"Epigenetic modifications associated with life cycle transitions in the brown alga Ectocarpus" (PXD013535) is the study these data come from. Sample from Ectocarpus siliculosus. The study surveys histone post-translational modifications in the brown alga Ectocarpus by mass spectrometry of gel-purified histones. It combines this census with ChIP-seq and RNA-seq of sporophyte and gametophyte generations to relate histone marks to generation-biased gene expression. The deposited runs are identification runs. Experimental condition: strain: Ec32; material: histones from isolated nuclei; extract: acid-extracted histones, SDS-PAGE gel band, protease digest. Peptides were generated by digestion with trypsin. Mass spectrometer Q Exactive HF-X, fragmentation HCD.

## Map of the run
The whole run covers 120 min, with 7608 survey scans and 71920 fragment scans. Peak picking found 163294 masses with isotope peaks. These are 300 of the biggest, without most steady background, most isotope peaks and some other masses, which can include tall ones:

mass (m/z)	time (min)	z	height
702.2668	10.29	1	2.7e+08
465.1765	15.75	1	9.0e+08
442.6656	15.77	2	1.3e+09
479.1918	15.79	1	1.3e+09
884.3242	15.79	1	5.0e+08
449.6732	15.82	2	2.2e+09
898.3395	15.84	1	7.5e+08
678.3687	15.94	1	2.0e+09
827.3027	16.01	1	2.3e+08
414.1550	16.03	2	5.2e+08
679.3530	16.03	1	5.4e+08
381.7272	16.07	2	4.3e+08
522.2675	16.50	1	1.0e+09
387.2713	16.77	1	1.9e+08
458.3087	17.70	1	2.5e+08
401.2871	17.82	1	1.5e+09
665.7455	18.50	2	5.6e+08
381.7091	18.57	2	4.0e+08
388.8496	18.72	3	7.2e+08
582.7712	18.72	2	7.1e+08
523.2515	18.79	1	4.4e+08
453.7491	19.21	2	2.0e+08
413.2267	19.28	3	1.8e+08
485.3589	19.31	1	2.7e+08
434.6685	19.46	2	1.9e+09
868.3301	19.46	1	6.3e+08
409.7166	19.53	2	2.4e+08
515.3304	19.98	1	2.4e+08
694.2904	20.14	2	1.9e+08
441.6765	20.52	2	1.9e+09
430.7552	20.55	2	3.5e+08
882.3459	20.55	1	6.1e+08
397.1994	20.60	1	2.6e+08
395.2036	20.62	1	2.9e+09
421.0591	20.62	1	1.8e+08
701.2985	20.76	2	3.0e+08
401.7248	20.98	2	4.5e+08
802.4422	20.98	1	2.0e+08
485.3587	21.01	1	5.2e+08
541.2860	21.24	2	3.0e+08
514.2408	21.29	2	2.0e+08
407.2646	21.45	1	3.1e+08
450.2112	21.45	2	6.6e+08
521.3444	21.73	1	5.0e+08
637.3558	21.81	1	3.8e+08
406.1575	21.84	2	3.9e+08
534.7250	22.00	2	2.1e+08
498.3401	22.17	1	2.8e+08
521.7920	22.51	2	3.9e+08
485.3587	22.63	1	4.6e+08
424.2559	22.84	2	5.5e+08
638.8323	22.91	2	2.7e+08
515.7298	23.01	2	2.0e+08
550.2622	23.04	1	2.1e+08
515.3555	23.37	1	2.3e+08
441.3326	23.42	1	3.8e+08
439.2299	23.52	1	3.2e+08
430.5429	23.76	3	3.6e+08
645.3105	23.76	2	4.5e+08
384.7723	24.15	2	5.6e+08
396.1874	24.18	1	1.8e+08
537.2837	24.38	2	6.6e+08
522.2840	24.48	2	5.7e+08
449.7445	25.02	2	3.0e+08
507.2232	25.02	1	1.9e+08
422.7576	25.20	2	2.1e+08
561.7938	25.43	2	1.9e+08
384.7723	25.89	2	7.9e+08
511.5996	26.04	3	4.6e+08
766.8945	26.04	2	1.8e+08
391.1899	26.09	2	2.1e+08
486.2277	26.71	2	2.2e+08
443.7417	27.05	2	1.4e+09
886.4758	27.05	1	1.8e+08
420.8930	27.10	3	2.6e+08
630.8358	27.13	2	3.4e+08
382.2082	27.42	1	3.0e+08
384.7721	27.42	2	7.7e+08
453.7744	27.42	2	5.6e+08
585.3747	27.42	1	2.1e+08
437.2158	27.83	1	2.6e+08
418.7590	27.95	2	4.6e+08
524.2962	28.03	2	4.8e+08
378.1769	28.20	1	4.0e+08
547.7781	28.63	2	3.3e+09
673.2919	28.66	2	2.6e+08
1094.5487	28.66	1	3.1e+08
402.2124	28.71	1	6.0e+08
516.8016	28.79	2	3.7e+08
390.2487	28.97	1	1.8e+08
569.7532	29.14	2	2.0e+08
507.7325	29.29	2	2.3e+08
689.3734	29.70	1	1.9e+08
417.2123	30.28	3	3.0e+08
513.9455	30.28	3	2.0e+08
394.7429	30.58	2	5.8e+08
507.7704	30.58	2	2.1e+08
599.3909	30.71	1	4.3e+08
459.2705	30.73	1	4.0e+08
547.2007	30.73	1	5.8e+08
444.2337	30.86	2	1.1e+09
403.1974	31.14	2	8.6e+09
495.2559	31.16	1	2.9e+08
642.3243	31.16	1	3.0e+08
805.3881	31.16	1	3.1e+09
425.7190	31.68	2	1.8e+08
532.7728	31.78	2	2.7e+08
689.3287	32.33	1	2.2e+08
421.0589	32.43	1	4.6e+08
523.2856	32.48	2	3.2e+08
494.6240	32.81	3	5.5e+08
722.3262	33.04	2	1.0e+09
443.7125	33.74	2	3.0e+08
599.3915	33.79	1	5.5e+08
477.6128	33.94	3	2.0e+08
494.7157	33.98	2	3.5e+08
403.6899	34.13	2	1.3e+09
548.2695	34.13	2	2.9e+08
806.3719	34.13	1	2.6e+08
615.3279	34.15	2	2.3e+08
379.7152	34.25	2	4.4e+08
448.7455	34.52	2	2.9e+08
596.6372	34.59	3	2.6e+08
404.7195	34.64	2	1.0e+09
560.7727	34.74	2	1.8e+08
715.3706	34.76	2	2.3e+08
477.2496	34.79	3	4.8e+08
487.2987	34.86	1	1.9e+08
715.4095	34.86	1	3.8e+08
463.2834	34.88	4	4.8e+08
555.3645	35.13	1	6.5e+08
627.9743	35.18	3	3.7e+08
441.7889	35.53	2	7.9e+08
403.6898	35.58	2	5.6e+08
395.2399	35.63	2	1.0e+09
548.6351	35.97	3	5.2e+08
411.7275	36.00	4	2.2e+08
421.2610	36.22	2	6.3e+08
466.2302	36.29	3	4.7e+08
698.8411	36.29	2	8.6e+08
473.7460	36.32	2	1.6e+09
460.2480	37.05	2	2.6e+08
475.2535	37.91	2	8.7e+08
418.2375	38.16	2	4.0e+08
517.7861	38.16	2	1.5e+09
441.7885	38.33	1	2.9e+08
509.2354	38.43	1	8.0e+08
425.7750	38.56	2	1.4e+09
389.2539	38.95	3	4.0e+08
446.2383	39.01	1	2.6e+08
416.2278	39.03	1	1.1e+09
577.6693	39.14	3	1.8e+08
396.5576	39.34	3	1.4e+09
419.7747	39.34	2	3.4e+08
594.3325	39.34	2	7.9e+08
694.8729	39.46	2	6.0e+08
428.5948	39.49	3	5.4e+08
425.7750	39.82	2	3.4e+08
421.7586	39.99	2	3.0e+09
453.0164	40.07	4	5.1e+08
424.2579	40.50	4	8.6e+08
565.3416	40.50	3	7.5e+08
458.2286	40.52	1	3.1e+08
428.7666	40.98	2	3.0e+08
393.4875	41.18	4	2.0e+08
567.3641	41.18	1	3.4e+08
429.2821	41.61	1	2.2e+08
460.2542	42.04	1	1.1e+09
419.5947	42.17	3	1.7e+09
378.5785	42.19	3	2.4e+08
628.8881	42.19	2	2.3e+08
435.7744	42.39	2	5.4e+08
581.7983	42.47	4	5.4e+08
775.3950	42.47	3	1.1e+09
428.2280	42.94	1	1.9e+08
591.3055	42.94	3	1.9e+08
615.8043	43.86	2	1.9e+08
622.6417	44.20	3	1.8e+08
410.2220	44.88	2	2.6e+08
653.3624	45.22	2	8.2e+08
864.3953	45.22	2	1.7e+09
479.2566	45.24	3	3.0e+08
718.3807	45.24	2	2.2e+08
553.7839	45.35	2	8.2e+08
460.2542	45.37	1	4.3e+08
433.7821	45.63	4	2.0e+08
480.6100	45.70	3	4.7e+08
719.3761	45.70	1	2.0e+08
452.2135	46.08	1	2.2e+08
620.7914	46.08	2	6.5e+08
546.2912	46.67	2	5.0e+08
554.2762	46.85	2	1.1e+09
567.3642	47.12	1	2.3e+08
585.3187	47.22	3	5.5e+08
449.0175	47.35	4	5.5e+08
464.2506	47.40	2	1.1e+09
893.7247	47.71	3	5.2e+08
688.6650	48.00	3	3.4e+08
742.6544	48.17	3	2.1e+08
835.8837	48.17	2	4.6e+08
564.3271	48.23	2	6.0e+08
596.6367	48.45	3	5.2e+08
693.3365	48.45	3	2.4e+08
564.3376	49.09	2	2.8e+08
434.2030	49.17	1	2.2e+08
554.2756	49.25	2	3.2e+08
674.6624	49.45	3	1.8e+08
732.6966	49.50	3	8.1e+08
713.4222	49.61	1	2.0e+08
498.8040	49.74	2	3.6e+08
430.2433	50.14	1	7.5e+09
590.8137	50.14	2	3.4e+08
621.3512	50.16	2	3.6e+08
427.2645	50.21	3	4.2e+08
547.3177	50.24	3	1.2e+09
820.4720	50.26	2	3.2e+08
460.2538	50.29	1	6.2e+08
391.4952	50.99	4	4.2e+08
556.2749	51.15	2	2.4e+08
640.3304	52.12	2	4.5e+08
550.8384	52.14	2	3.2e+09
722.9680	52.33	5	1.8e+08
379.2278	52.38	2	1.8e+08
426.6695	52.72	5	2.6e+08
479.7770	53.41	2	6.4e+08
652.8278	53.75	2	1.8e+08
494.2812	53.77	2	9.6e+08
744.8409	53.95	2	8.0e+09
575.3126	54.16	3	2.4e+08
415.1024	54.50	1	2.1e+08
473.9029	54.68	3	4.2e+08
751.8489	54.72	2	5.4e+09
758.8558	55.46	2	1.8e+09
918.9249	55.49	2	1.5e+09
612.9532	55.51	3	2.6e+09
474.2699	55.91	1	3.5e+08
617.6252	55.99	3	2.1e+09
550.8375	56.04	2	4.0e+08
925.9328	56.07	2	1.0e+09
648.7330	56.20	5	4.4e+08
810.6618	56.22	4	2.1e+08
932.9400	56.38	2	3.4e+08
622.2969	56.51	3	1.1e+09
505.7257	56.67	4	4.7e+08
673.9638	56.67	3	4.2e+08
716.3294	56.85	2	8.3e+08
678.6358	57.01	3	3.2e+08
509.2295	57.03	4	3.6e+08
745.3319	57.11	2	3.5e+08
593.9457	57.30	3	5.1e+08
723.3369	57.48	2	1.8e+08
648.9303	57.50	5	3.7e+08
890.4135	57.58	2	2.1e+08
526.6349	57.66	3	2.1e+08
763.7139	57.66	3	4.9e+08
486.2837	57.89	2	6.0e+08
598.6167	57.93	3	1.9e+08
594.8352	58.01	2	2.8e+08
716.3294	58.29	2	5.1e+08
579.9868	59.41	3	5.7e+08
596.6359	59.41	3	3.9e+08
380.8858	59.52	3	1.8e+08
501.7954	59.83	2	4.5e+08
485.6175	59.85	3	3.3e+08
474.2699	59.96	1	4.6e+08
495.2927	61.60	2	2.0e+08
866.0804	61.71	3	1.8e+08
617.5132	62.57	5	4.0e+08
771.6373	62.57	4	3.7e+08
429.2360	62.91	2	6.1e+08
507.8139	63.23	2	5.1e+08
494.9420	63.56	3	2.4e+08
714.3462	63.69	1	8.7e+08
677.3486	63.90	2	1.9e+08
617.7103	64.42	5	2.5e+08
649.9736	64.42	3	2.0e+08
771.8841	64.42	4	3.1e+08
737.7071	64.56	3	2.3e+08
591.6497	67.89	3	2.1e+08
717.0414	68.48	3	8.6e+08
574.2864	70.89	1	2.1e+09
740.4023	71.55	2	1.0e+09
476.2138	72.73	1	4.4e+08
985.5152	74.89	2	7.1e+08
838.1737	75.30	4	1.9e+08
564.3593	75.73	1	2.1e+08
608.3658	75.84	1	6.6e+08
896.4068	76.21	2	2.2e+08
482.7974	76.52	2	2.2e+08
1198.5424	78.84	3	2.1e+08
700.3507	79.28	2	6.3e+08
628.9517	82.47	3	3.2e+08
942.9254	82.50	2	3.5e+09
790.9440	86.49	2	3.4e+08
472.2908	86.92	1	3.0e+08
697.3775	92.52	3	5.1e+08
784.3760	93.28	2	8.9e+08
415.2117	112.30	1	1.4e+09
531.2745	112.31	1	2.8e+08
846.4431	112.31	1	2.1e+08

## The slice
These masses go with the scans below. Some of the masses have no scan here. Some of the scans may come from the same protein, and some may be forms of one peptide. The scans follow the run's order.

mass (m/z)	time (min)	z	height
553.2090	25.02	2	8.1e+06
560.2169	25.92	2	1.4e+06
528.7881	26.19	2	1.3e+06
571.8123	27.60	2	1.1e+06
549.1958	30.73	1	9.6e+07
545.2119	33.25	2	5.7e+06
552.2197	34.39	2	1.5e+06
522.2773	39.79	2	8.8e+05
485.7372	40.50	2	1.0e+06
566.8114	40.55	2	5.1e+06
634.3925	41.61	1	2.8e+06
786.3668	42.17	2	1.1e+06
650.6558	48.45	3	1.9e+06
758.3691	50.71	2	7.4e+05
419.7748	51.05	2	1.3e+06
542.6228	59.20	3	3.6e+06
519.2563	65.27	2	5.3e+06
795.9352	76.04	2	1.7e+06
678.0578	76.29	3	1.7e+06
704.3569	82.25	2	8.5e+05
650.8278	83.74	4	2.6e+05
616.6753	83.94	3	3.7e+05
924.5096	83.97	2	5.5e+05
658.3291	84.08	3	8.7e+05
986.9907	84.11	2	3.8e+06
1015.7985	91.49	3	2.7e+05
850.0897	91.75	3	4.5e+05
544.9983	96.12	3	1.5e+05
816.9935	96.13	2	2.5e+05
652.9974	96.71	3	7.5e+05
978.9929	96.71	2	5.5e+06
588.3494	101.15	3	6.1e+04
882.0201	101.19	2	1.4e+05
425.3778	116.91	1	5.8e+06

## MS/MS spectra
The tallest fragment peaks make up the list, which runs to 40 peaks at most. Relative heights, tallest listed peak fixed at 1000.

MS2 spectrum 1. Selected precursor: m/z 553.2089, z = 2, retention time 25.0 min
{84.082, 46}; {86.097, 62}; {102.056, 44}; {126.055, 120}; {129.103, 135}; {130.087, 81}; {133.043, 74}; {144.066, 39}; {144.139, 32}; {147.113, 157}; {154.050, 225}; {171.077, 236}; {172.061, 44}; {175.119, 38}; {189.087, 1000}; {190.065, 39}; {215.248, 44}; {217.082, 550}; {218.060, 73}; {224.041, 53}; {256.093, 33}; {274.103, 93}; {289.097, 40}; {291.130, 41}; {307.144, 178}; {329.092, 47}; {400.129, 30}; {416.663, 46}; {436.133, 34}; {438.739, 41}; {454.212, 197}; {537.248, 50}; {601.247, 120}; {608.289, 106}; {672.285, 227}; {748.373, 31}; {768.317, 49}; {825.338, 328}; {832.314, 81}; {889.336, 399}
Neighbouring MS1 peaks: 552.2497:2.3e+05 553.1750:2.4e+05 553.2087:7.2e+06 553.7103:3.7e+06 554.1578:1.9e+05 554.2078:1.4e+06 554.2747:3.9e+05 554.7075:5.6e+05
Call: SEGC(+57.02)AM(+15.99)FC(+57.02)K
Probability: 99%
Source protein: 60S acidic ribosomal protein P1 (Esi_0039_0064, D7FZX8)
Fragment annotation:
147.113 → y1
307.144 → y2
454.212 → y3
601.247 → y4
672.285 → y5
832.314 → y6
416.663 → y6 2+
889.336 → y7
217.082 → b2
274.103 → b3
129.103 → y1-H2O
130.087 → y1-NH3
537.248 → y4-CH4SO
608.289 → y5-CH4SO
768.317 → y6-CH4SO
825.338 → y7-CH4SO
256.093 → b3-H2O
189.087 → a2
190.065 → internal GC(+57.02)-CO
218.060 → internal GC(+57.02)
289.097 → internal GC(+57.02)A
436.133 → internal GC(+57.02)AM(+15.99)
84.082 → immonium K-NH3
102.056 → immonium E
133.043 → immonium C(cam)

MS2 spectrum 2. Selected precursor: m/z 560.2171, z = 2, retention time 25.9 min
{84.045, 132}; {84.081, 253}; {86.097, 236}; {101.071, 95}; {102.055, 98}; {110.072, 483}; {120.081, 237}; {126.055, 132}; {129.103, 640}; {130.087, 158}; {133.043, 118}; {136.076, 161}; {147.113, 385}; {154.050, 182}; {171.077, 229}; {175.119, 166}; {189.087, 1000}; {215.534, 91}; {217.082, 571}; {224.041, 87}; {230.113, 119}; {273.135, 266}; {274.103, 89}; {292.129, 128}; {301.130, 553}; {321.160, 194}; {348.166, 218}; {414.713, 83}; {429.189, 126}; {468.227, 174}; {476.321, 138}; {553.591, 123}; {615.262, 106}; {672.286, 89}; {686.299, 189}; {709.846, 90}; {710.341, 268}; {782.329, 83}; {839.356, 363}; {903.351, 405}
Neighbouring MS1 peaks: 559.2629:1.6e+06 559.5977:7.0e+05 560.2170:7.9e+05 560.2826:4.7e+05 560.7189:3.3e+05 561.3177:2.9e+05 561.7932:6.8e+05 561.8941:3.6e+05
Against scan 1, this peptide measures about 14.02 Da heavier. Recurring here: scan 1's b2, b3 and y1. Shifted by that mass: scan 1's y2 to 321.160, y3 to 468.227, y4 to 615.262, y5 to 686.299, y7 to 903.351.
Call: SEGC(+57.02)AM(+15.99)FC(+71.04)K
Probability: 90%
Source protein: 60S acidic ribosomal protein P1 (Esi_0039_0064, D7FZX8)
Fragment annotation:
147.113 → y1
321.160 → y2
468.227 → y3
615.262 → y4
686.299 → y5
903.351 → y7
217.082 → b2
274.103 → b3
129.103 → y1-H2O
130.087 → y1-NH3
782.329 → y6-CH4SO
839.356 → y7-CH4SO
189.087 → a2
84.045 → immonium E-H2O
84.081 → immonium K-NH3
102.055 → immonium E
120.081 → immonium F
133.043 → immonium C(cam)

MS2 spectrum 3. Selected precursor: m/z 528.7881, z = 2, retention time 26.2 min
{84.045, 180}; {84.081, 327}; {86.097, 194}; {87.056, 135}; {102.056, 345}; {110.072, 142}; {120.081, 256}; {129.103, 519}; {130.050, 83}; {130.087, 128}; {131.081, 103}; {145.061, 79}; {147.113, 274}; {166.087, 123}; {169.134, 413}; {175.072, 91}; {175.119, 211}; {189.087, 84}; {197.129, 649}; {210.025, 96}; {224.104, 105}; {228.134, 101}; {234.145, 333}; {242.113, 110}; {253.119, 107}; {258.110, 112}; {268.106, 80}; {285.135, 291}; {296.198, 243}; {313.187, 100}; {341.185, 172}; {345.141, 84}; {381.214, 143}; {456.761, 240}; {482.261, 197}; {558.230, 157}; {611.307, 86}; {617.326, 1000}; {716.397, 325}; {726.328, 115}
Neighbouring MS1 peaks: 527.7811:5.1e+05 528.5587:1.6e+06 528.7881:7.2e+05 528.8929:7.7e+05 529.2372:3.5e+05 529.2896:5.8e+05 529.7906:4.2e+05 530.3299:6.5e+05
Call: GSPVVPGSTQK
Probability: 99%
Source protein: V-type proton ATPase subunit C (Esi_0048_0106, D7G2Q6)
Fragment annotation:
147.113 → y1
617.326 → y6
716.397 → y7
456.761 → y9 2+
145.061 → b2
242.113 → b3
341.185 → b4
129.103 → y1-H2O
130.087 → y1-NH3
224.104 → b3-H2O
313.187 → a4
296.198 → internal PVV
84.045 → immonium Q-NH3
84.081 → immonium K-NH3
Likely co-fragmented peptide: FHSGEEGNDETFSK/3 at m/z 528.56, with y2 234.145, b2 285.135, y3 381.214, y4 482.261, b5 558.230, y5 611.307, y6 726.328

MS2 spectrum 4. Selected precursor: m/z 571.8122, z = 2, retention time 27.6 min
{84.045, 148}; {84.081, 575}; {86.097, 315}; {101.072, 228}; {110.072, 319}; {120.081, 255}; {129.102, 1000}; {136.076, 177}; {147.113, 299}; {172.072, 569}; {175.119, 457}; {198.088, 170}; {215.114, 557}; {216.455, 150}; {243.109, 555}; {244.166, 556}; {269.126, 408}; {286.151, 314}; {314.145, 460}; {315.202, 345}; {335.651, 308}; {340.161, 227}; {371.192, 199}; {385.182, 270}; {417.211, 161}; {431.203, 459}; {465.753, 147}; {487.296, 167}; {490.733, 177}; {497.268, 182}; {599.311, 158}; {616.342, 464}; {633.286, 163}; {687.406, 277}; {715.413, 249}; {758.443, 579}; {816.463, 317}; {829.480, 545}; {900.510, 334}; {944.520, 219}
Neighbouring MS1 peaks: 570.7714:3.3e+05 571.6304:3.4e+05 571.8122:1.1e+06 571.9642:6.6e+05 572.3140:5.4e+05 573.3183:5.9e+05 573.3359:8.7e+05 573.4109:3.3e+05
Call: GGGAAAATATVAPK
Probability: 99%
Source protein: BEACH domain-containing protein (Esi_0155_0003, D8LFY8)
Fragment annotation:
147.113 → y1
244.166 → y2
315.202 → y3
687.406 → y7
758.443 → y8
829.480 → y9
900.510 → y10
172.072 → b3
243.109 → b4
314.145 → b5
385.182 → b6
129.102 → y1-H2O
215.114 → a4
286.151 → a5
84.081 → immonium K-NH3

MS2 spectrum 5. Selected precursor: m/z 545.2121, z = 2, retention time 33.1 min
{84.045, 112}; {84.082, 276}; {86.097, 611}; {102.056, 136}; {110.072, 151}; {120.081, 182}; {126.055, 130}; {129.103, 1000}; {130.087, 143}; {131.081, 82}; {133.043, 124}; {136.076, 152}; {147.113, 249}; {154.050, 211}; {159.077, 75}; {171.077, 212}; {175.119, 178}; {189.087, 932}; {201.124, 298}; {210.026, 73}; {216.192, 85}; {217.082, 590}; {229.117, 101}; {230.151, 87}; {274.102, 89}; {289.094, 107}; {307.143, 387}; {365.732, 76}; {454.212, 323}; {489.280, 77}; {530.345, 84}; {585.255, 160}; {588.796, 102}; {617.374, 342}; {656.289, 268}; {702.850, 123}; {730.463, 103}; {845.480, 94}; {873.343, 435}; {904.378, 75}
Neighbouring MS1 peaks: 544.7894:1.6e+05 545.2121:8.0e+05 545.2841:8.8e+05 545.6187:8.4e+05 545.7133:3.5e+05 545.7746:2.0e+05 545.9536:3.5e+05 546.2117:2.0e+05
Compared with scan 1, the neutral mass is about 15.99 Da lighter. The peaks in common include scan 1's b2, b3, y1, y2 and y3. Shifted by that mass: scan 1's y4 to 585.255, y5 to 656.289, y7 to 873.343.
Call: SEGC(+57.02)AMFC(+57.02)K
Probability: 99%
Source protein: 60S acidic ribosomal protein P1 (Esi_0039_0064, D7FZX8)
Fragment annotation:
147.113 → y1
307.143 → y2
454.212 → y3
585.255 → y4
656.289 → y5
873.343 → y7
217.082 → b2
274.102 → b3
129.103 → y1-H2O
130.087 → y1-NH3
189.087 → a2
84.045 → immonium E-H2O
84.082 → immonium K-NH3
102.056 → immonium E
120.081 → immonium F
133.043 → immonium C(cam)
Likely co-fragmented peptide: TKDLSDEDISNLRK/3 at m/z 545.28, with b2 230.151, y4 530.345, y5 617.374, y6 730.463, y7 845.480

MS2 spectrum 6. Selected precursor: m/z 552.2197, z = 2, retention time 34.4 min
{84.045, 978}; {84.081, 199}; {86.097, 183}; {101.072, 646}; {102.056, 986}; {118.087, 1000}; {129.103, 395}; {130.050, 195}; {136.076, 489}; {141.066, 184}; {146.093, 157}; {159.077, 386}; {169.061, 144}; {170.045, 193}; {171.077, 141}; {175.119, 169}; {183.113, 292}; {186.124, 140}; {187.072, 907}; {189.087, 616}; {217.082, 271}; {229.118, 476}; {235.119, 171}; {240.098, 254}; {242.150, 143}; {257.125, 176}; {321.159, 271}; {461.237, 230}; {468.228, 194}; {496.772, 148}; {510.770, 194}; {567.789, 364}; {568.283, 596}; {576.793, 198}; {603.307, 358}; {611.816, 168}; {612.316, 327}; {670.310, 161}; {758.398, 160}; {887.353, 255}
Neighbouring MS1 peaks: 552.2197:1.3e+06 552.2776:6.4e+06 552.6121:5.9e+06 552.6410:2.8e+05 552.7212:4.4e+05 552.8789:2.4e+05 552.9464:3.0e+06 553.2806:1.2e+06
Call: SEGC(+57.02)AMFC(+71.04)K
Probability: 40%
Could also be: other, 60%
Source protein: 60S acidic ribosomal protein P1 (Esi_0039_0064, D7FZX8), if the peptide is right
Fragment annotation:
321.159 → y2
468.228 → y3
670.310 → y5
887.353 → y7
217.082 → b2
129.103 → y1-H2O
189.087 → a2
84.045 → immonium E-H2O
84.081 → immonium K-NH3
102.056 → immonium E

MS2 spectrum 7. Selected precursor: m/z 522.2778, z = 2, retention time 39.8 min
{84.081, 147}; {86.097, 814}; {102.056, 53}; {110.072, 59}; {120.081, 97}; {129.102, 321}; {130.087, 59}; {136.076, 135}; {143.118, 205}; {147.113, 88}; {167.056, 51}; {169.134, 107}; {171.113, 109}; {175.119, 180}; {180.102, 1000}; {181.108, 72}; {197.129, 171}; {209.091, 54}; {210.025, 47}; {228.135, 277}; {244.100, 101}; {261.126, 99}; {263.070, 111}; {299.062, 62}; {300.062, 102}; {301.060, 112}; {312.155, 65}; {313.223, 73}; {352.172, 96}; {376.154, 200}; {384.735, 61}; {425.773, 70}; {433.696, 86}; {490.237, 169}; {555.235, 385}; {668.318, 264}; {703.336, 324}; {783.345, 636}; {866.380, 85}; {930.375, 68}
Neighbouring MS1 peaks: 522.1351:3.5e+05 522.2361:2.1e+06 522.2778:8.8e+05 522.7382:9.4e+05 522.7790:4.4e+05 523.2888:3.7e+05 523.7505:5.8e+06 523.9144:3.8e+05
Call: GIGLPSDTQR
Probability: 90%
Source protein: Uncharacterized protein (Esi_0039_0075, D7FZY5)
Fragment annotation:
175.119 → y1
703.336 → y6
352.172 → y6 2+
171.113 → b2
228.135 → b3
143.118 → a2
86.097 → immonium L/I
Likely co-fragmented peptide: LM(+15.99)DLGC(+57.02)YR/2 at m/z 522.24, with b2 261.126, b3 376.154, y4 555.235, y5 668.318, y6 783.345, y7 930.375

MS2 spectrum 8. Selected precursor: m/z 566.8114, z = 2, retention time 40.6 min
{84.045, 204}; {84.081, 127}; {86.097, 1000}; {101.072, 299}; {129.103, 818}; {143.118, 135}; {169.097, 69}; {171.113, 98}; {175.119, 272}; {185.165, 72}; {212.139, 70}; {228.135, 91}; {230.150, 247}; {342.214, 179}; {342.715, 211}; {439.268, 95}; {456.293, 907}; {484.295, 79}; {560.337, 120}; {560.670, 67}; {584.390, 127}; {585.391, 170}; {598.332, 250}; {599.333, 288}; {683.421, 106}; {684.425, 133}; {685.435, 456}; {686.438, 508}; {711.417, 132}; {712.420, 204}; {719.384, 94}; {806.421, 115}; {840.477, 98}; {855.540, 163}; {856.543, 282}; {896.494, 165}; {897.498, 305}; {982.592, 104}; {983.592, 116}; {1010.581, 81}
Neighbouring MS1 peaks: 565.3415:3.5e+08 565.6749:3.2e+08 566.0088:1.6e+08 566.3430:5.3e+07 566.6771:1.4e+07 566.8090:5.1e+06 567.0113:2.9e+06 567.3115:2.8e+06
Call: VAGVSPGQYVR
Probability: 90%
Source protein: V-type proton ATPase subunit C (Esi_0048_0106, D7G2Q6)
Fragment annotation:
175.119 → y1
719.384 → y6
806.421 → y7
171.113 → b2
228.135 → b3
143.118 → a2
84.045 → immonium Q-NH3
101.072 → immonium Q
Likely co-fragmented peptide: VLRDNIQGITKPAIR/3 at m/z 565.34, with y4 456.293, y5 584.390, b5 598.332, y6 685.435, b6 711.417, y8 855.540, b8 896.494

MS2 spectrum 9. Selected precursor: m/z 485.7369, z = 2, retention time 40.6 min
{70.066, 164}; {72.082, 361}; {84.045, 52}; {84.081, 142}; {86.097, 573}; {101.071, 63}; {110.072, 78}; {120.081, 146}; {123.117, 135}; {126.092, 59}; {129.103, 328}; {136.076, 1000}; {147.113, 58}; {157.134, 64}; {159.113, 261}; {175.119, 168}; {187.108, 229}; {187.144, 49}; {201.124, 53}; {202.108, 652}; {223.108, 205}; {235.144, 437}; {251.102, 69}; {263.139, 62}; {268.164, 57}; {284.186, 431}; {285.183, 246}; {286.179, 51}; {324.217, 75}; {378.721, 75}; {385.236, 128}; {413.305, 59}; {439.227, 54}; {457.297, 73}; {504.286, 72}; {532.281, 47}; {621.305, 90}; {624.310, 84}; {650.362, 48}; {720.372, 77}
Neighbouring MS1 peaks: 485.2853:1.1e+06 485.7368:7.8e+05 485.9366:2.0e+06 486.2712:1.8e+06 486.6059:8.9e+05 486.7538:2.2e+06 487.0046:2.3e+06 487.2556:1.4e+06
Call: SYVESVMR
Probability: 90%
Source protein: V-type proton ATPase subunit C (Esi_0048_0106, D7G2Q6)
Fragment annotation:
175.119 → y1
621.305 → y5
720.372 → y6
251.102 → b2
223.108 → a2
72.082 → immonium V
84.045 → immonium E-H2O
136.076 → immonium Y

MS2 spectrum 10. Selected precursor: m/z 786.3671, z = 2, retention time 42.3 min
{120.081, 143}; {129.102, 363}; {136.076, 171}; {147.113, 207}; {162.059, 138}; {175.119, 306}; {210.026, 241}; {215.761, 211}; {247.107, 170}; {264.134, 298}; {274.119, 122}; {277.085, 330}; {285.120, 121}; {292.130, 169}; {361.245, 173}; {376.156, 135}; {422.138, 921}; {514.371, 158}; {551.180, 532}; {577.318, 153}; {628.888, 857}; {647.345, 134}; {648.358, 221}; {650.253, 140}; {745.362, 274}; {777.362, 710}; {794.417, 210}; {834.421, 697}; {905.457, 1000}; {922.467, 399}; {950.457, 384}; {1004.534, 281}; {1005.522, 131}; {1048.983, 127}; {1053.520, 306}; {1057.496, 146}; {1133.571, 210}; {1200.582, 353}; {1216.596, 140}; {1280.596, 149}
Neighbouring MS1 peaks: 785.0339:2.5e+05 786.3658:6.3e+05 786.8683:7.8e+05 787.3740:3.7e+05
Call: QYM(+15.99)EVAGEASETLK
Probability: 99%
Source protein: V-type proton ATPase subunit C (Esi_0048_0106, D7G2Q6)
Fragment annotation:
147.113 → y1
361.245 → y3
577.318 → y5
648.358 → y6
834.421 → y8
905.457 → y9
1004.534 → y10
1133.571 → y11
1280.596 → y12
292.130 → b2
129.102 → y1-H2O
274.119 → b2-H2O
422.138 → b3-NH3
551.180 → b4-NH3
650.253 → b5-NH3
264.134 → a2
777.362 → p-H2O 2+
277.085 → internal M(+15.99)E
376.156 → internal M(+15.99)EV
136.076 → immonium Y

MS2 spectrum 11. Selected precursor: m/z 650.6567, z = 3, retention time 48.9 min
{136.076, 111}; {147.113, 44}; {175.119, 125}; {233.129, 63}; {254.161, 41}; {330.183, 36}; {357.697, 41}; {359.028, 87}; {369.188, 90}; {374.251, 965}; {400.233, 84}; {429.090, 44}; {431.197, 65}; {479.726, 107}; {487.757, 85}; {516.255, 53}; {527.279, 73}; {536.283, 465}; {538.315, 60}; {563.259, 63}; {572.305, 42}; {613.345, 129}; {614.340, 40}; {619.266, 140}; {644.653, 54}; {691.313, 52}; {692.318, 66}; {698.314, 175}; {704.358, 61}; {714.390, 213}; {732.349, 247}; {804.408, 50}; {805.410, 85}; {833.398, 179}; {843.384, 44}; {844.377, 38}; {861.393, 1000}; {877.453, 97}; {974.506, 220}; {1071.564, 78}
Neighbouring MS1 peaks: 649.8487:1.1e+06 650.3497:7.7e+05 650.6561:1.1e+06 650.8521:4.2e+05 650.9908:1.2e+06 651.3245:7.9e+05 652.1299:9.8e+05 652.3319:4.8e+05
Call: no confident match

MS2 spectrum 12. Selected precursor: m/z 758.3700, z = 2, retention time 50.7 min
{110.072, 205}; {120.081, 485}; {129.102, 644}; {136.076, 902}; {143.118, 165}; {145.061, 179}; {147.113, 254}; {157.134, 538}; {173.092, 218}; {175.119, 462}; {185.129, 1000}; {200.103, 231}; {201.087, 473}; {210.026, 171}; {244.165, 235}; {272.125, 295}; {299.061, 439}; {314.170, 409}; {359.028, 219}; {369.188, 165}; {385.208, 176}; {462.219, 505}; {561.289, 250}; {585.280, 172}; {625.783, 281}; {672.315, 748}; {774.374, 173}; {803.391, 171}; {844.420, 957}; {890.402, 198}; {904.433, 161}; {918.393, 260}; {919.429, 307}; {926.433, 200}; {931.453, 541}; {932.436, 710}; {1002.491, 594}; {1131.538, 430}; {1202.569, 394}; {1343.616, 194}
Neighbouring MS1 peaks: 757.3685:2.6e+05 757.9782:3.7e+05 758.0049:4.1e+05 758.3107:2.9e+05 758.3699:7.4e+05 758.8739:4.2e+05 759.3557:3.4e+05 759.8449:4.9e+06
Call: LAEAEASPWVGEEK
Probability: 99%
Source protein: BEACH domain-containing protein (Esi_0155_0003, D8LFY8)
Fragment annotation:
147.113 → y1
462.219 → y4
561.289 → y5
844.420 → y7
931.453 → y8
1002.491 → y9
1131.538 → y10
1202.569 → y11
185.129 → b2
314.170 → b3
385.208 → b4
672.315 → b7
129.102 → y1-H2O
157.134 → a2
173.092 → internal AE-CO
201.087 → internal AE
272.125 → internal AEA

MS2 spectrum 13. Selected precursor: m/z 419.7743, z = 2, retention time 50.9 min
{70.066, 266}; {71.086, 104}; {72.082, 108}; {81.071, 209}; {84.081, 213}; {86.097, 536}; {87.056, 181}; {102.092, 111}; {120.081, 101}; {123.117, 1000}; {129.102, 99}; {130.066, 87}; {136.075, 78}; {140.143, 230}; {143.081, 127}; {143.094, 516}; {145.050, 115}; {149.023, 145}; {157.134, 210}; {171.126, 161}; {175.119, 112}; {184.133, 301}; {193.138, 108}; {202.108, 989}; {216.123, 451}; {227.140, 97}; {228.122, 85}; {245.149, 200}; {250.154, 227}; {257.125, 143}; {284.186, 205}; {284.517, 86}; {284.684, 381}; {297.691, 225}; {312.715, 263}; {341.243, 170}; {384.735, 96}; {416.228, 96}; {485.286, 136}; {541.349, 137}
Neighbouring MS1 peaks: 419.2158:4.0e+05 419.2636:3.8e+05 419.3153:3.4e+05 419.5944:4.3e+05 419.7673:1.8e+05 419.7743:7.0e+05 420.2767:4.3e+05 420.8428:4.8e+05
Call: no confident match

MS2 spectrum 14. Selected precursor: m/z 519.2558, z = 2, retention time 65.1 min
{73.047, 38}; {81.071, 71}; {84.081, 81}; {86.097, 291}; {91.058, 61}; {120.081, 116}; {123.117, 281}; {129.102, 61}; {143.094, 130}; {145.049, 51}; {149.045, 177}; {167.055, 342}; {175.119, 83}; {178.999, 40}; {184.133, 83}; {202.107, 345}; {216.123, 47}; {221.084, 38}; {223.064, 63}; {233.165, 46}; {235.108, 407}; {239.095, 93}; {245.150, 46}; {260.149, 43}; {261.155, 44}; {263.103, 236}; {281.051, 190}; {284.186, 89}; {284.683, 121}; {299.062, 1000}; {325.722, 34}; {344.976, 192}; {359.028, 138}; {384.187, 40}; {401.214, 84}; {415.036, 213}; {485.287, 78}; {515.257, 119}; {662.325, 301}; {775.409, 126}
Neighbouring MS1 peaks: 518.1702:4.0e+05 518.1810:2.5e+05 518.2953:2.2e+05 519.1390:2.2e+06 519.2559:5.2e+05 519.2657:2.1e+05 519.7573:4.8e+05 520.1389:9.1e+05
Call: DFIFNPER
Probability: 95%
Source protein: V-type proton ATPase subunit C (Esi_0048_0106, D7G2Q6)
Fragment annotation:
175.119 → y1
401.214 → y3
515.257 → y4
662.325 → y5
775.409 → y6
263.103 → b2
384.187 → y3-NH3
235.108 → a2
86.097 → immonium L/I
120.081 → immonium F

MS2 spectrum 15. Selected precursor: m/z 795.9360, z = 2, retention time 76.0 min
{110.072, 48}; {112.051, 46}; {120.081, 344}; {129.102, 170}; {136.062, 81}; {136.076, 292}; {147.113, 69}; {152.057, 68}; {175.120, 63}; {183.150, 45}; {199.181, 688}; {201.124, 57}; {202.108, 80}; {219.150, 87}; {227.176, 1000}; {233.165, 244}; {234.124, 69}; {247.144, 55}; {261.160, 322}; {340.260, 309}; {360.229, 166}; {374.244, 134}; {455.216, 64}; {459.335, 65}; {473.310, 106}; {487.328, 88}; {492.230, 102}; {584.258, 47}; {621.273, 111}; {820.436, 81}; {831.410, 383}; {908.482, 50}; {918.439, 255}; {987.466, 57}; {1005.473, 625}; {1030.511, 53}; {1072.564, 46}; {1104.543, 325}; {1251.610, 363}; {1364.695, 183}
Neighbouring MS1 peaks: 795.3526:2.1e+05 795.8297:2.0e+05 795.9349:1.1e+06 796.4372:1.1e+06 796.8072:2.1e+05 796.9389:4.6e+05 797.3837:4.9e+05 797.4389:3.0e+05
Call: IIIFVSSPIEDETK
Probability: 99%
Source protein: VWFA domain-containing protein (Esi_0128_0055, D8LDZ0)
Fragment annotation:
147.113 → y1
492.230 → y4
621.273 → y5
831.410 → y7
918.439 → y8
1005.473 → y9
1104.543 → y10
1251.610 → y11
1364.695 → y12
227.176 → b2
340.260 → b3
487.328 → b4
129.102 → y1-H2O
987.466 → y9-H2O
199.181 → a2
459.335 → a4
219.150 → internal FV-CO
233.165 → internal IF-CO
247.144 → internal FV
261.160 → internal IF
360.229 → internal IFV
374.244 → internal IIF
455.216 → internal PIED
473.310 → internal IIFV
584.258 → internal PIEDE
120.081 → immonium F

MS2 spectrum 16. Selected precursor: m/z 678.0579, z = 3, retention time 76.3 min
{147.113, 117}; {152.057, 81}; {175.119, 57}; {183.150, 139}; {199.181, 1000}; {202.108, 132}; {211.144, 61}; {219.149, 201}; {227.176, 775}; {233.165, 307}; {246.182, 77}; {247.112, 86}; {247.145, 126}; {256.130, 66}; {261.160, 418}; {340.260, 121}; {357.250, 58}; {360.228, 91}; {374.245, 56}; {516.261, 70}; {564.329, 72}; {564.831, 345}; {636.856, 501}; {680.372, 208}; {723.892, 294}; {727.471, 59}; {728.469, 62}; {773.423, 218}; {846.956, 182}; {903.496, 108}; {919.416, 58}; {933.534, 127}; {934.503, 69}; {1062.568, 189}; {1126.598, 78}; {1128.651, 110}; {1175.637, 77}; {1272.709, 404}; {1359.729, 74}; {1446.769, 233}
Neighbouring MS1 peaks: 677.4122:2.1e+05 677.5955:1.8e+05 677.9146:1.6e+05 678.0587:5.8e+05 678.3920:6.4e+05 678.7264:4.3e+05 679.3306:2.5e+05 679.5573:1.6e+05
Relative to scan 15, this peptide measures about 441.29 Da heavier. Recurring here: scan 15's b2, b3 and y1. Shifted by that mass: scan 15's y4 to 933.534 (y8 here), y5 to 1062.568 (y9 here), y7 to 1272.709 (y11 here), y8 to 1359.729 (y12 here), y9 to 1446.769 (y13 here).
Call: IIIFVSSPIEDETKTLVK
Probability: 99%
Source protein: VWFA domain-containing protein (Esi_0128_0055, D8LDZ0)
Fragment annotation:
147.113 → y1
246.182 → y2
933.534 → y8
1062.568 → y9
1272.709 → y11
636.856 → y11 2+
1359.729 → y12
680.372 → y12 2+
1446.769 → y13
723.892 → y13 2+
773.423 → y14 2+
846.956 → y15 2+
903.496 → y16 2+
227.176 → b2
340.260 → b3
199.181 → a2
183.150 → internal PI-CO
211.144 → internal PI
219.149 → internal FV-CO
233.165 → internal IF-CO
247.145 → internal FV
261.160 → internal IF
360.228 → internal IFV
374.245 → internal IIF

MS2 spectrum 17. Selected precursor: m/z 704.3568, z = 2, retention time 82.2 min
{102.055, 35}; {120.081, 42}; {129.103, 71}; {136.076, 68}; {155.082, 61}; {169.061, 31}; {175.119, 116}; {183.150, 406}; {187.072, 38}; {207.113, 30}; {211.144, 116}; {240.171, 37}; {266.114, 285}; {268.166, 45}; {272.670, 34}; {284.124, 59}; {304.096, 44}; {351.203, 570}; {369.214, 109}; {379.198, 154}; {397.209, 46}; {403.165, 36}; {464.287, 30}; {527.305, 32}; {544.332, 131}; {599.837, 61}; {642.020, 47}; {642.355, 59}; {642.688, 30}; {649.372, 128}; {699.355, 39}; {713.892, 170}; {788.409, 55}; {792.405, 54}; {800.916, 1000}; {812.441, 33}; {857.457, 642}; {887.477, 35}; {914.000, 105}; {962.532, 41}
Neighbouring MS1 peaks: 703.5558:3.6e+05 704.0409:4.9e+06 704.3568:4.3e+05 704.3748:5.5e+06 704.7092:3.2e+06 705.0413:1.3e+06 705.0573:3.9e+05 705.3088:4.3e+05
Call: YATNAVTAFFFR
Probability: 90%
Source protein: Aspartyl aminopeptidase (Esi_0283_0033, D8LK99)
Fragment annotation:
175.119 → y1
788.409 → y6
887.477 → y7
207.113 → a2
120.081 → immonium F
136.076 → immonium Y

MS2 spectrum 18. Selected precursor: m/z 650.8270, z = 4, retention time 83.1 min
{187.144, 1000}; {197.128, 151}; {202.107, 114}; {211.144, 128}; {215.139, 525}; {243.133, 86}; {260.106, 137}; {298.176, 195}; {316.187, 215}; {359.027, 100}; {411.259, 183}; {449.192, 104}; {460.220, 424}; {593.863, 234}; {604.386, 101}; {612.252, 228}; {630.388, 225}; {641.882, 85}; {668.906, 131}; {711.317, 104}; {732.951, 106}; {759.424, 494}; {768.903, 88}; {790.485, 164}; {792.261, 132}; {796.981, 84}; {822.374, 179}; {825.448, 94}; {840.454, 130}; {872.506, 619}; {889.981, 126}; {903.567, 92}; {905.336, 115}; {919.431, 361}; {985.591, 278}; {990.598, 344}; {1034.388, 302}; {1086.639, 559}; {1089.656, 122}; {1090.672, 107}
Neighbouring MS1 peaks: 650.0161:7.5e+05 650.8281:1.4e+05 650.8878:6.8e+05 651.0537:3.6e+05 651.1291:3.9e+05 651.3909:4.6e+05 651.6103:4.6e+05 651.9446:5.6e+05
Call: no confident match
Some peaks fit a peptide that may have been co-isolated: TLTLLEAAELVK/2 at m/z 650.89, with b2 215.139, b3 316.187, y7 759.424, y8 872.506, y9 985.591, y10 1086.639

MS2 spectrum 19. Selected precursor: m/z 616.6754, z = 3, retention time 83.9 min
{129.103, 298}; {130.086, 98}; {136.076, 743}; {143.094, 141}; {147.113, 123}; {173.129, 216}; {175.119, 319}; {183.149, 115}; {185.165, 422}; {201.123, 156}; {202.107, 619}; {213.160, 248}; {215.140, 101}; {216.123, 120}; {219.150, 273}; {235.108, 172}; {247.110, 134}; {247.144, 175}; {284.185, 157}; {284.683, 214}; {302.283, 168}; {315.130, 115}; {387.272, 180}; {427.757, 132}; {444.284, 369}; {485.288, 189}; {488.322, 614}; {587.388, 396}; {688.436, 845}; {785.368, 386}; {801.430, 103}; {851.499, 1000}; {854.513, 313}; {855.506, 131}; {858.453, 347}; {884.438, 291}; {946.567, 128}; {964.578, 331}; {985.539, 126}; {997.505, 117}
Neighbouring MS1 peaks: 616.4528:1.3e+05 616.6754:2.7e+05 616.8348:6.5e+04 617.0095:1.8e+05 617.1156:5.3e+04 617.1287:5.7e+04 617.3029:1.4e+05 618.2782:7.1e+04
Call: VLEEGEQVLYTVTVLR
Probability: 99%
Source protein: V-type proton ATPase subunit C (Esi_0048_0106, D7G2Q6)
Fragment annotation:
175.119 → y1
387.272 → y3
488.322 → y4
587.388 → y5
688.436 → y6
851.499 → y7
964.578 → y8
213.160 → b2
785.368 → b7
884.438 → b8
946.567 → y8-H2O
185.165 → a2
173.129 → internal TV-CO
201.123 → internal TV
315.130 → internal GEQ
136.076 → immonium Y

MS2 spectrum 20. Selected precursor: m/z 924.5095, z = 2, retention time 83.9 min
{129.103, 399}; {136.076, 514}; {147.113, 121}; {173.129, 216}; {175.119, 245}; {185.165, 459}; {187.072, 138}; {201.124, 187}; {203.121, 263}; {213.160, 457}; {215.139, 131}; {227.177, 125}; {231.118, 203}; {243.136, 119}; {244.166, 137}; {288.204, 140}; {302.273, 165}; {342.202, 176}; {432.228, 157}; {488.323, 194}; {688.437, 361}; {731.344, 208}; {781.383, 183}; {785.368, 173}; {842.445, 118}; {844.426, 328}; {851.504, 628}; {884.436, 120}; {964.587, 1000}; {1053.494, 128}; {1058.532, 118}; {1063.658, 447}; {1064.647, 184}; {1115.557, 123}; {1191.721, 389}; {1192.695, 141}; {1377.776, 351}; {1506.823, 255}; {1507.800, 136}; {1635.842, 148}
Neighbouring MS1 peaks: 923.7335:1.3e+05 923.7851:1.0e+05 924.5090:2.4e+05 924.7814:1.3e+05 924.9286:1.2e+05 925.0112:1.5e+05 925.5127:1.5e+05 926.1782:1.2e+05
Same neutral mass as scan 19, at another charge and at about the same time. The peaks in common include that scan's b2, b7, b8, y1, y4, y6, y7 and y8.
Call: VLEEGEQVLYTVTVLR
Probability: 99%
Source protein: V-type proton ATPase subunit C (Esi_0048_0106, D7G2Q6)
Fragment annotation:
175.119 → y1
288.204 → y2
488.323 → y4
688.437 → y6
851.504 → y7
964.587 → y8
1063.658 → y9
1191.721 → y10
1377.776 → y12
1506.823 → y13
1635.842 → y14
213.160 → b2
342.202 → b3
785.368 → b7
884.436 → b8
185.165 → a2
173.129 → internal TV-CO
187.072 → internal EG
201.124 → internal TV
215.139 → internal LE-CO
243.136 → internal LE
136.076 → immonium Y

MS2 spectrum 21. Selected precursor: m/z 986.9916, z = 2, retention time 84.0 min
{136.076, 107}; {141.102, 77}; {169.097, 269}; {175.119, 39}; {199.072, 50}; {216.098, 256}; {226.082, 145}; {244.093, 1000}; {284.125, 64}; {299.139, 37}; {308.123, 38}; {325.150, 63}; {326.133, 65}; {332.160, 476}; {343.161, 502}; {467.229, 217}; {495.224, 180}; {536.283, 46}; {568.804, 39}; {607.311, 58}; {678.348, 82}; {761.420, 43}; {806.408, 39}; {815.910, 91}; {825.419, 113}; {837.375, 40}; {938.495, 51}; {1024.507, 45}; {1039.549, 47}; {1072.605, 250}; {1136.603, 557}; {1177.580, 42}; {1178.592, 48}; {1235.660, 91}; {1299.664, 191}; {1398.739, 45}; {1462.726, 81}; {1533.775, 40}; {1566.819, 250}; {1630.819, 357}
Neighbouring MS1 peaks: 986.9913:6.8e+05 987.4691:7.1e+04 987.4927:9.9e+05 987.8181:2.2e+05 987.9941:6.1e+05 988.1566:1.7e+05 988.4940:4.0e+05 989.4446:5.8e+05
Call: NEVPAYYPTLFAAM(+15.99)LEK
Probability: 99%
Source protein: 60S acidic ribosomal protein P1 (Esi_0039_0064, D7FZX8)
Fragment annotation:
607.311 → y5
678.348 → y6
825.419 → y7
938.495 → y8
1039.549 → y9
1136.603 → y10
568.804 → y10 2+
1299.664 → y11
1462.726 → y12
1533.775 → y13
1630.819 → y14
815.910 → y14 2+
244.093 → b2
343.161 → b3
837.375 → b7
761.420 → y7-CH4SO
1072.605 → y10-CH4SO
1235.660 → y11-CH4SO
1398.739 → y12-CH4SO
1566.819 → y14-CH4SO
226.082 → b2-H2O
325.150 → b3-H2O
326.133 → b3-NH3
216.098 → a2
141.102 → internal PA-CO
169.097 → internal PA
332.160 → internal PAY
495.224 → internal PAYY
136.076 → immonium Y

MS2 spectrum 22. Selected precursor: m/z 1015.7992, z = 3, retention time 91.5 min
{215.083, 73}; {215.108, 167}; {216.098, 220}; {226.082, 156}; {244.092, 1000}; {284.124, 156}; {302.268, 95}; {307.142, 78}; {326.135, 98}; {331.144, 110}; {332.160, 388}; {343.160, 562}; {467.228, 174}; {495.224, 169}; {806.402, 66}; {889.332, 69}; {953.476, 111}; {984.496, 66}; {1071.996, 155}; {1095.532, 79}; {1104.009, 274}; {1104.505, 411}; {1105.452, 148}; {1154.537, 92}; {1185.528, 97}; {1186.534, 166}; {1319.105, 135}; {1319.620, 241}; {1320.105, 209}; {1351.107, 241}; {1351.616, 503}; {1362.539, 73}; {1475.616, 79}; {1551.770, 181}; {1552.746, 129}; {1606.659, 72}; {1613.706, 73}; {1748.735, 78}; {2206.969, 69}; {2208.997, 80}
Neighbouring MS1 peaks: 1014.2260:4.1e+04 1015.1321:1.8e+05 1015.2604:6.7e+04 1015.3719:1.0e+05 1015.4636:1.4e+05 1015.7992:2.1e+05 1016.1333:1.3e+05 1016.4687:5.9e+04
Call: NEVPAYYPTLFAAMLEKSEGC(+57.02)AM(+15.99)FC(+57.02)K selected as M+2
Probability: 90%
Source protein: 60S acidic ribosomal protein P1 (Esi_0039_0064, D7FZX8)
Fragment annotation:
307.142 → y2
889.332 → y7
1362.539 → y11
1475.616 → y12
1606.659 → y13
1748.735 → y15
2206.969 → y19
1104.009 → y19 2+
1185.528 → y20 2+
1351.107 → y23 2+
244.092 → b2
343.160 → b3
1186.534 → b21 2+
1613.706 → y14-CH4SO
1071.996 → y19-CH4SO 2+
1319.105 → y23-CH4SO 2+
226.082 → b2-H2O
326.135 → b3-NH3
216.098 → a2
332.160 → internal PAY
495.224 → internal PAYY
1104.505 → y19 2+ isotope
1351.616 → y23 2+ isotope

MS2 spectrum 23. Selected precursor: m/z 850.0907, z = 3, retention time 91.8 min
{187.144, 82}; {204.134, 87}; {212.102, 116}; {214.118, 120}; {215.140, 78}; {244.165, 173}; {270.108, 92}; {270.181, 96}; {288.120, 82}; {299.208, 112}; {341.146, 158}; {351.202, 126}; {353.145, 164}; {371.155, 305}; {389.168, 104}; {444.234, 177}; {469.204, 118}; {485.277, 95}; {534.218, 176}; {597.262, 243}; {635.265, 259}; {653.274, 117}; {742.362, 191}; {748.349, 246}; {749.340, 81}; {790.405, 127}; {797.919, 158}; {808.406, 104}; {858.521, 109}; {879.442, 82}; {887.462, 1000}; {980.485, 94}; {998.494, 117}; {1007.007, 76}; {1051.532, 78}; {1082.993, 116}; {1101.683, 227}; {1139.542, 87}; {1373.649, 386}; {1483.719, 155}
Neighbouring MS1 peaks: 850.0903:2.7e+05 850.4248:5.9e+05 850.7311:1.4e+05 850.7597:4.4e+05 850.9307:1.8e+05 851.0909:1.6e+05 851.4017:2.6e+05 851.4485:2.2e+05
Call: (+42.01)-SGTTYTLVSLPNEQQPPDQVFGK
Probability: 90%
Source protein: V-type proton ATPase subunit C (Esi_0048_0106, D7G2Q6)
Fragment annotation:
204.134 → y2
351.202 → y3
790.405 → y7
887.462 → y8
444.234 → y8 2+
1483.719 → y13
742.362 → y13 2+
288.120 → b3
389.168 → b4
653.274 → b6
998.494 → y9-NH3
270.108 → b3-H2O
371.155 → b4-H2O
534.218 → b5-H2O
635.265 → b6-H2O
748.349 → b7-H2O
187.144 → internal TL-CO
212.102 → internal PN
215.140 → internal TL
341.146 → internal PNE
469.204 → internal PNEQ
597.262 → internal PNEQQ

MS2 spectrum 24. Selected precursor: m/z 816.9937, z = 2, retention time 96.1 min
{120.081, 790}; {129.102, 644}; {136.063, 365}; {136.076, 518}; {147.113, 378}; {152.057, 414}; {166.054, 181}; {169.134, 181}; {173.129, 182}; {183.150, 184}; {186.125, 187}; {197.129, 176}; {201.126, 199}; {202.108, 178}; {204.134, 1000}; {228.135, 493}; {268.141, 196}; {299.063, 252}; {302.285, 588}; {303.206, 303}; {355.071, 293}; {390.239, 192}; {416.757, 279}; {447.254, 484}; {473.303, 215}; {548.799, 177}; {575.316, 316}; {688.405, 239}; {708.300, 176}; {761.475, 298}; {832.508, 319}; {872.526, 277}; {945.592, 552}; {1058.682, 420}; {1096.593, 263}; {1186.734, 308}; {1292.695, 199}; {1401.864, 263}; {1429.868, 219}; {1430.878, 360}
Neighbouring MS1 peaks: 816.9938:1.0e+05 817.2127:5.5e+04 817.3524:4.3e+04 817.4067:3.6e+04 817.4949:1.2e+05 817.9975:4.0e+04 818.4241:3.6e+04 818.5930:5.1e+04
Call: (-17.03)-QRLPALVALIQGSVGK
Probability: 99%
Source protein: V-type proton ATPase subunit C (Esi_0048_0106, D7G2Q6)
Fragment annotation:
147.113 → y1
204.134 → y2
303.206 → y3
390.239 → y4
447.254 → y5
575.316 → y6
688.405 → y7
872.526 → y9
268.141 → b2
761.475 → b7
832.508 → b8
416.757 → b8 2+
945.592 → b9
473.303 → b9 2+
1058.682 → b10
1186.734 → b11
1429.868 → b14
129.102 → y1-H2O
186.125 → y2-H2O
1401.864 → a14
1430.878 → b14 isotope

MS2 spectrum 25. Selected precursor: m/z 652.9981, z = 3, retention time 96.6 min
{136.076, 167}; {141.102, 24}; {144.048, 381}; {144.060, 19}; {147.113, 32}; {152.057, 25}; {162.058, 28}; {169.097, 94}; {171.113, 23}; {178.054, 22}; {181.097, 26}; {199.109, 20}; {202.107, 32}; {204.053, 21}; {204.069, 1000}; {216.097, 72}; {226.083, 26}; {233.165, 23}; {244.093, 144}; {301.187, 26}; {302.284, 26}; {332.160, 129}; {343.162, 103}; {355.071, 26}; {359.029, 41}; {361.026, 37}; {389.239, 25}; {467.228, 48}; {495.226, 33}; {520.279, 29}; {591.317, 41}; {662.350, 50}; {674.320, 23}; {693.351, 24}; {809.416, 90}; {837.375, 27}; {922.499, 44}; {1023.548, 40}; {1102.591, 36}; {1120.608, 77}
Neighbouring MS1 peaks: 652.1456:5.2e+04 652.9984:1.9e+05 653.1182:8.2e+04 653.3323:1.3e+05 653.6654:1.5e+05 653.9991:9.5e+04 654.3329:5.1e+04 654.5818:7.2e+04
Against scan 21, this peptide measures about 16.00 Da lighter. The peaks in common include that scan's b2, b3 and b7. Shifted by that mass: scan 21's y5 to 591.317, y6 to 662.350, y7 to 809.416, y8 to 922.499, y9 to 1023.548.
Call: NEVPAYYPTLFAAMLEK
Probability: 99%
Source protein: 60S acidic ribosomal protein P1 (Esi_0039_0064, D7FZX8)
Fragment annotation:
147.113 → y1
389.239 → y3
520.279 → y4
591.317 → y5
662.350 → y6
809.416 → y7
922.499 → y8
1023.548 → y9
1120.608 → y10
244.093 → b2
343.162 → b3
674.320 → b6
837.375 → b7
1102.591 → y10-H2O
226.083 → b2-H2O
216.097 → a2
332.160 → internal PAY
495.226 → internal PAYY
136.076 → immonium Y

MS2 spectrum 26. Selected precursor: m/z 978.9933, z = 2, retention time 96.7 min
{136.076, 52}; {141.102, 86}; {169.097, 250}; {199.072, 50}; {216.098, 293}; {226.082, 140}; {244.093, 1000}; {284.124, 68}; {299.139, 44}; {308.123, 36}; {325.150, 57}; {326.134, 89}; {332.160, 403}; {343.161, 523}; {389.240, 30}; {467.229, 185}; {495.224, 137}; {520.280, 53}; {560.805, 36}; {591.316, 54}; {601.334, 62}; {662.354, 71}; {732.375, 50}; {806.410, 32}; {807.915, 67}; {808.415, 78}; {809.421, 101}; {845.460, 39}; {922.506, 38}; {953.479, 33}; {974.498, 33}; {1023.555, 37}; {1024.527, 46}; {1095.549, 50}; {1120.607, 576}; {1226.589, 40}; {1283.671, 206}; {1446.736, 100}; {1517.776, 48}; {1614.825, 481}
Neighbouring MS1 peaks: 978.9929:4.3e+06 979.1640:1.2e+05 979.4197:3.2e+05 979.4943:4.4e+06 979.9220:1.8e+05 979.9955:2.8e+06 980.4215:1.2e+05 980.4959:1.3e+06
Same neutral mass as scan 25, in a different charge state and at about the same time. Shared peaks include scan 25's y3, y4, y5, y6, y7, y8, y9 and y10.
Call: NEVPAYYPTLFAAMLEK
Probability: 99%
Source protein: 60S acidic ribosomal protein P1 (Esi_0039_0064, D7FZX8)
Fragment annotation:
389.240 → y3
520.280 → y4
591.316 → y5
662.354 → y6
809.421 → y7
922.506 → y8
1023.555 → y9
1120.607 → y10
560.805 → y10 2+
1283.671 → y11
1446.736 → y12
1517.776 → y13
1614.825 → y14
807.915 → y14 2+
244.093 → b2
343.161 → b3
226.082 → b2-H2O
325.150 → b3-H2O
326.134 → b3-NH3
216.098 → a2
141.102 → internal PA-CO
169.097 → internal PA
332.160 → internal PAY
495.224 → internal PAYY
601.334 → internal PTLFAA
136.076 → immonium Y
808.415 → y14 2+ isotope

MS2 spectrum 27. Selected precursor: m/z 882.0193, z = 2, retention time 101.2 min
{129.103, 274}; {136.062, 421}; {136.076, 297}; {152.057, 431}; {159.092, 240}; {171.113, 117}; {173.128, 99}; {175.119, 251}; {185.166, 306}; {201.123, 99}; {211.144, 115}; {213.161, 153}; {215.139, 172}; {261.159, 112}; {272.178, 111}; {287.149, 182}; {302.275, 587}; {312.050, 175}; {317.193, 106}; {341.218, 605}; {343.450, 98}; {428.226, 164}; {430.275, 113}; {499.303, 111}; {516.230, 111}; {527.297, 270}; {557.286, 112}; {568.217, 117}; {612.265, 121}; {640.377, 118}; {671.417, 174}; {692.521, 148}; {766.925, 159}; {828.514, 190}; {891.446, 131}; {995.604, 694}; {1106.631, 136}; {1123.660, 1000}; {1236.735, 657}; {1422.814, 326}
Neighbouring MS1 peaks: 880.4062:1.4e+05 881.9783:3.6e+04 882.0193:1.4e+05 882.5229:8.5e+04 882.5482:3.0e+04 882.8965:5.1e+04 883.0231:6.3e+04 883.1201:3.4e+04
Call: LVQWLQNPIAAVLAAR
Probability: 99%
Source protein: Ferrochelatase (FECH, D7FNI1)
Fragment annotation:
175.119 → y1
317.193 → y3
430.275 → y4
671.417 → y7
995.604 → y10
1123.660 → y11
1236.735 → y12
1422.814 → y13
213.161 → b2
341.218 → b3
527.297 → b4
640.377 → b5
1106.631 → y11-NH3
185.166 → a2
499.303 → a4
171.113 → internal AV
211.144 → internal PI
428.226 → internal QWL
159.092 → immonium W

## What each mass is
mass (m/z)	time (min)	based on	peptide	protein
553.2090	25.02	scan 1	SEGC(+57.02)AM(+15.99)FC(+57.02)K	60S acidic ribosomal protein P1 (D7FZX8)
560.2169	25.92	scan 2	SEGC(+57.02)AM(+15.99)FC(+71.04)K	60S acidic ribosomal protein P1 (D7FZX8)
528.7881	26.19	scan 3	GSPVVPGSTQK	V-type proton ATPase subunit C (D7G2Q6)
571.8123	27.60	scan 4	GGGAAAATATVAPK	BEACH domain-containing protein (D8LFY8)
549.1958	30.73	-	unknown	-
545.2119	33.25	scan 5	SEGC(+57.02)AMFC(+57.02)K	60S acidic ribosomal protein P1 (D7FZX8)
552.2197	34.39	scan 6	SEGC(+57.02)AMFC(+71.04)K (only a guess)	60S acidic ribosomal protein P1 (D7FZX8), if the peptide is right
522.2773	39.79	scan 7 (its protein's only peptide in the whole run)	GIGLPSDTQR	Uncharacterized protein (D7FZY5) (rests on one peptide)
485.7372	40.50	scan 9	SYVESVMR	V-type proton ATPase subunit C (D7G2Q6)
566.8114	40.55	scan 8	VAGVSPGQYVR	V-type proton ATPase subunit C (D7G2Q6)
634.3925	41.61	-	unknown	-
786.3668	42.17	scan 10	QYM(+15.99)EVAGEASETLK	V-type proton ATPase subunit C (D7G2Q6)
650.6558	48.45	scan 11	unknown	-
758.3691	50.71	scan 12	LAEAEASPWVGEEK	BEACH domain-containing protein (D8LFY8)
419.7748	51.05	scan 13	unknown	-
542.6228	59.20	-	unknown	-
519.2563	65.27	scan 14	DFIFNPER	V-type proton ATPase subunit C (D7G2Q6)
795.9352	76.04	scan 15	IIIFVSSPIEDETK	VWFA domain-containing protein (D8LDZ0)
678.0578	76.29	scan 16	IIIFVSSPIEDETKTLVK	VWFA domain-containing protein (D8LDZ0)
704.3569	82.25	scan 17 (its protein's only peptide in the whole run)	YATNAVTAFFFR	Aspartyl aminopeptidase (D8LK99) (rests on one peptide)
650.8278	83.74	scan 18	unknown	-
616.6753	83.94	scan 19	VLEEGEQVLYTVTVLR	V-type proton ATPase subunit C (D7G2Q6)
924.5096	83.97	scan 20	VLEEGEQVLYTVTVLR	V-type proton ATPase subunit C (D7G2Q6)
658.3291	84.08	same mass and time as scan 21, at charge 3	NEVPAYYPTLFAAM(+15.99)LEK	60S acidic ribosomal protein P1 (D7FZX8)
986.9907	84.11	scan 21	NEVPAYYPTLFAAM(+15.99)LEK	60S acidic ribosomal protein P1 (D7FZX8)
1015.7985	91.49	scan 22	NEVPAYYPTLFAAMLEKSEGC(+57.02)AM(+15.99)FC(+57.02)K selected as M+2	60S acidic ribosomal protein P1 (D7FZX8)
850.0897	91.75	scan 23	(+42.01)-SGTTYTLVSLPNEQQPPDQVFGK	V-type proton ATPase subunit C (D7G2Q6)
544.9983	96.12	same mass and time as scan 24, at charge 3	(-17.03)-QRLPALVALIQGSVGK	V-type proton ATPase subunit C (D7G2Q6)
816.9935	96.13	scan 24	(-17.03)-QRLPALVALIQGSVGK	V-type proton ATPase subunit C (D7G2Q6)
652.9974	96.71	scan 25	NEVPAYYPTLFAAMLEK	60S acidic ribosomal protein P1 (D7FZX8)
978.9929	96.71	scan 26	NEVPAYYPTLFAAMLEK	60S acidic ribosomal protein P1 (D7FZX8)
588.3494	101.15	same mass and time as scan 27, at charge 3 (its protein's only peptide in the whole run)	LVQWLQNPIAAVLAAR	FECH (rests on one peptide)
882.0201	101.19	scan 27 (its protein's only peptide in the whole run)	LVQWLQNPIAAVLAAR	FECH (rests on one peptide)
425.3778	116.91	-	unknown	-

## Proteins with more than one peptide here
- Scans 1, 2, 5, 21, 22, 25 and 26: 3 peptides of 60S acidic ribosomal protein P1 (Esi_0039_0064, D7FZX8). These scans cover residues 81-106 of its 160 residues. Scan 6 may belong here too.
- Scans 3, 8, 9, 10, 14, 19, 20, 23 and 24: 8 peptides of V-type proton ATPase subunit C (Esi_0048_0106, D7G2Q6). These scans cover residues 2-24, 76-100, 113-128, 245-271, 309-316 and 361-368 of its 438 residues.
- Scans 4 and 12: 2 peptides of BEACH domain-containing protein (Esi_0155_0003, D8LFY8). These scans cover residues 1109-1122 and 1365-1378 of its 2318 residues.
- Scans 15 and 16: 2 peptides of VWFA domain-containing protein (Esi_0128_0055, D8LDZ0). These scans cover residues 104-121 of its 447 residues.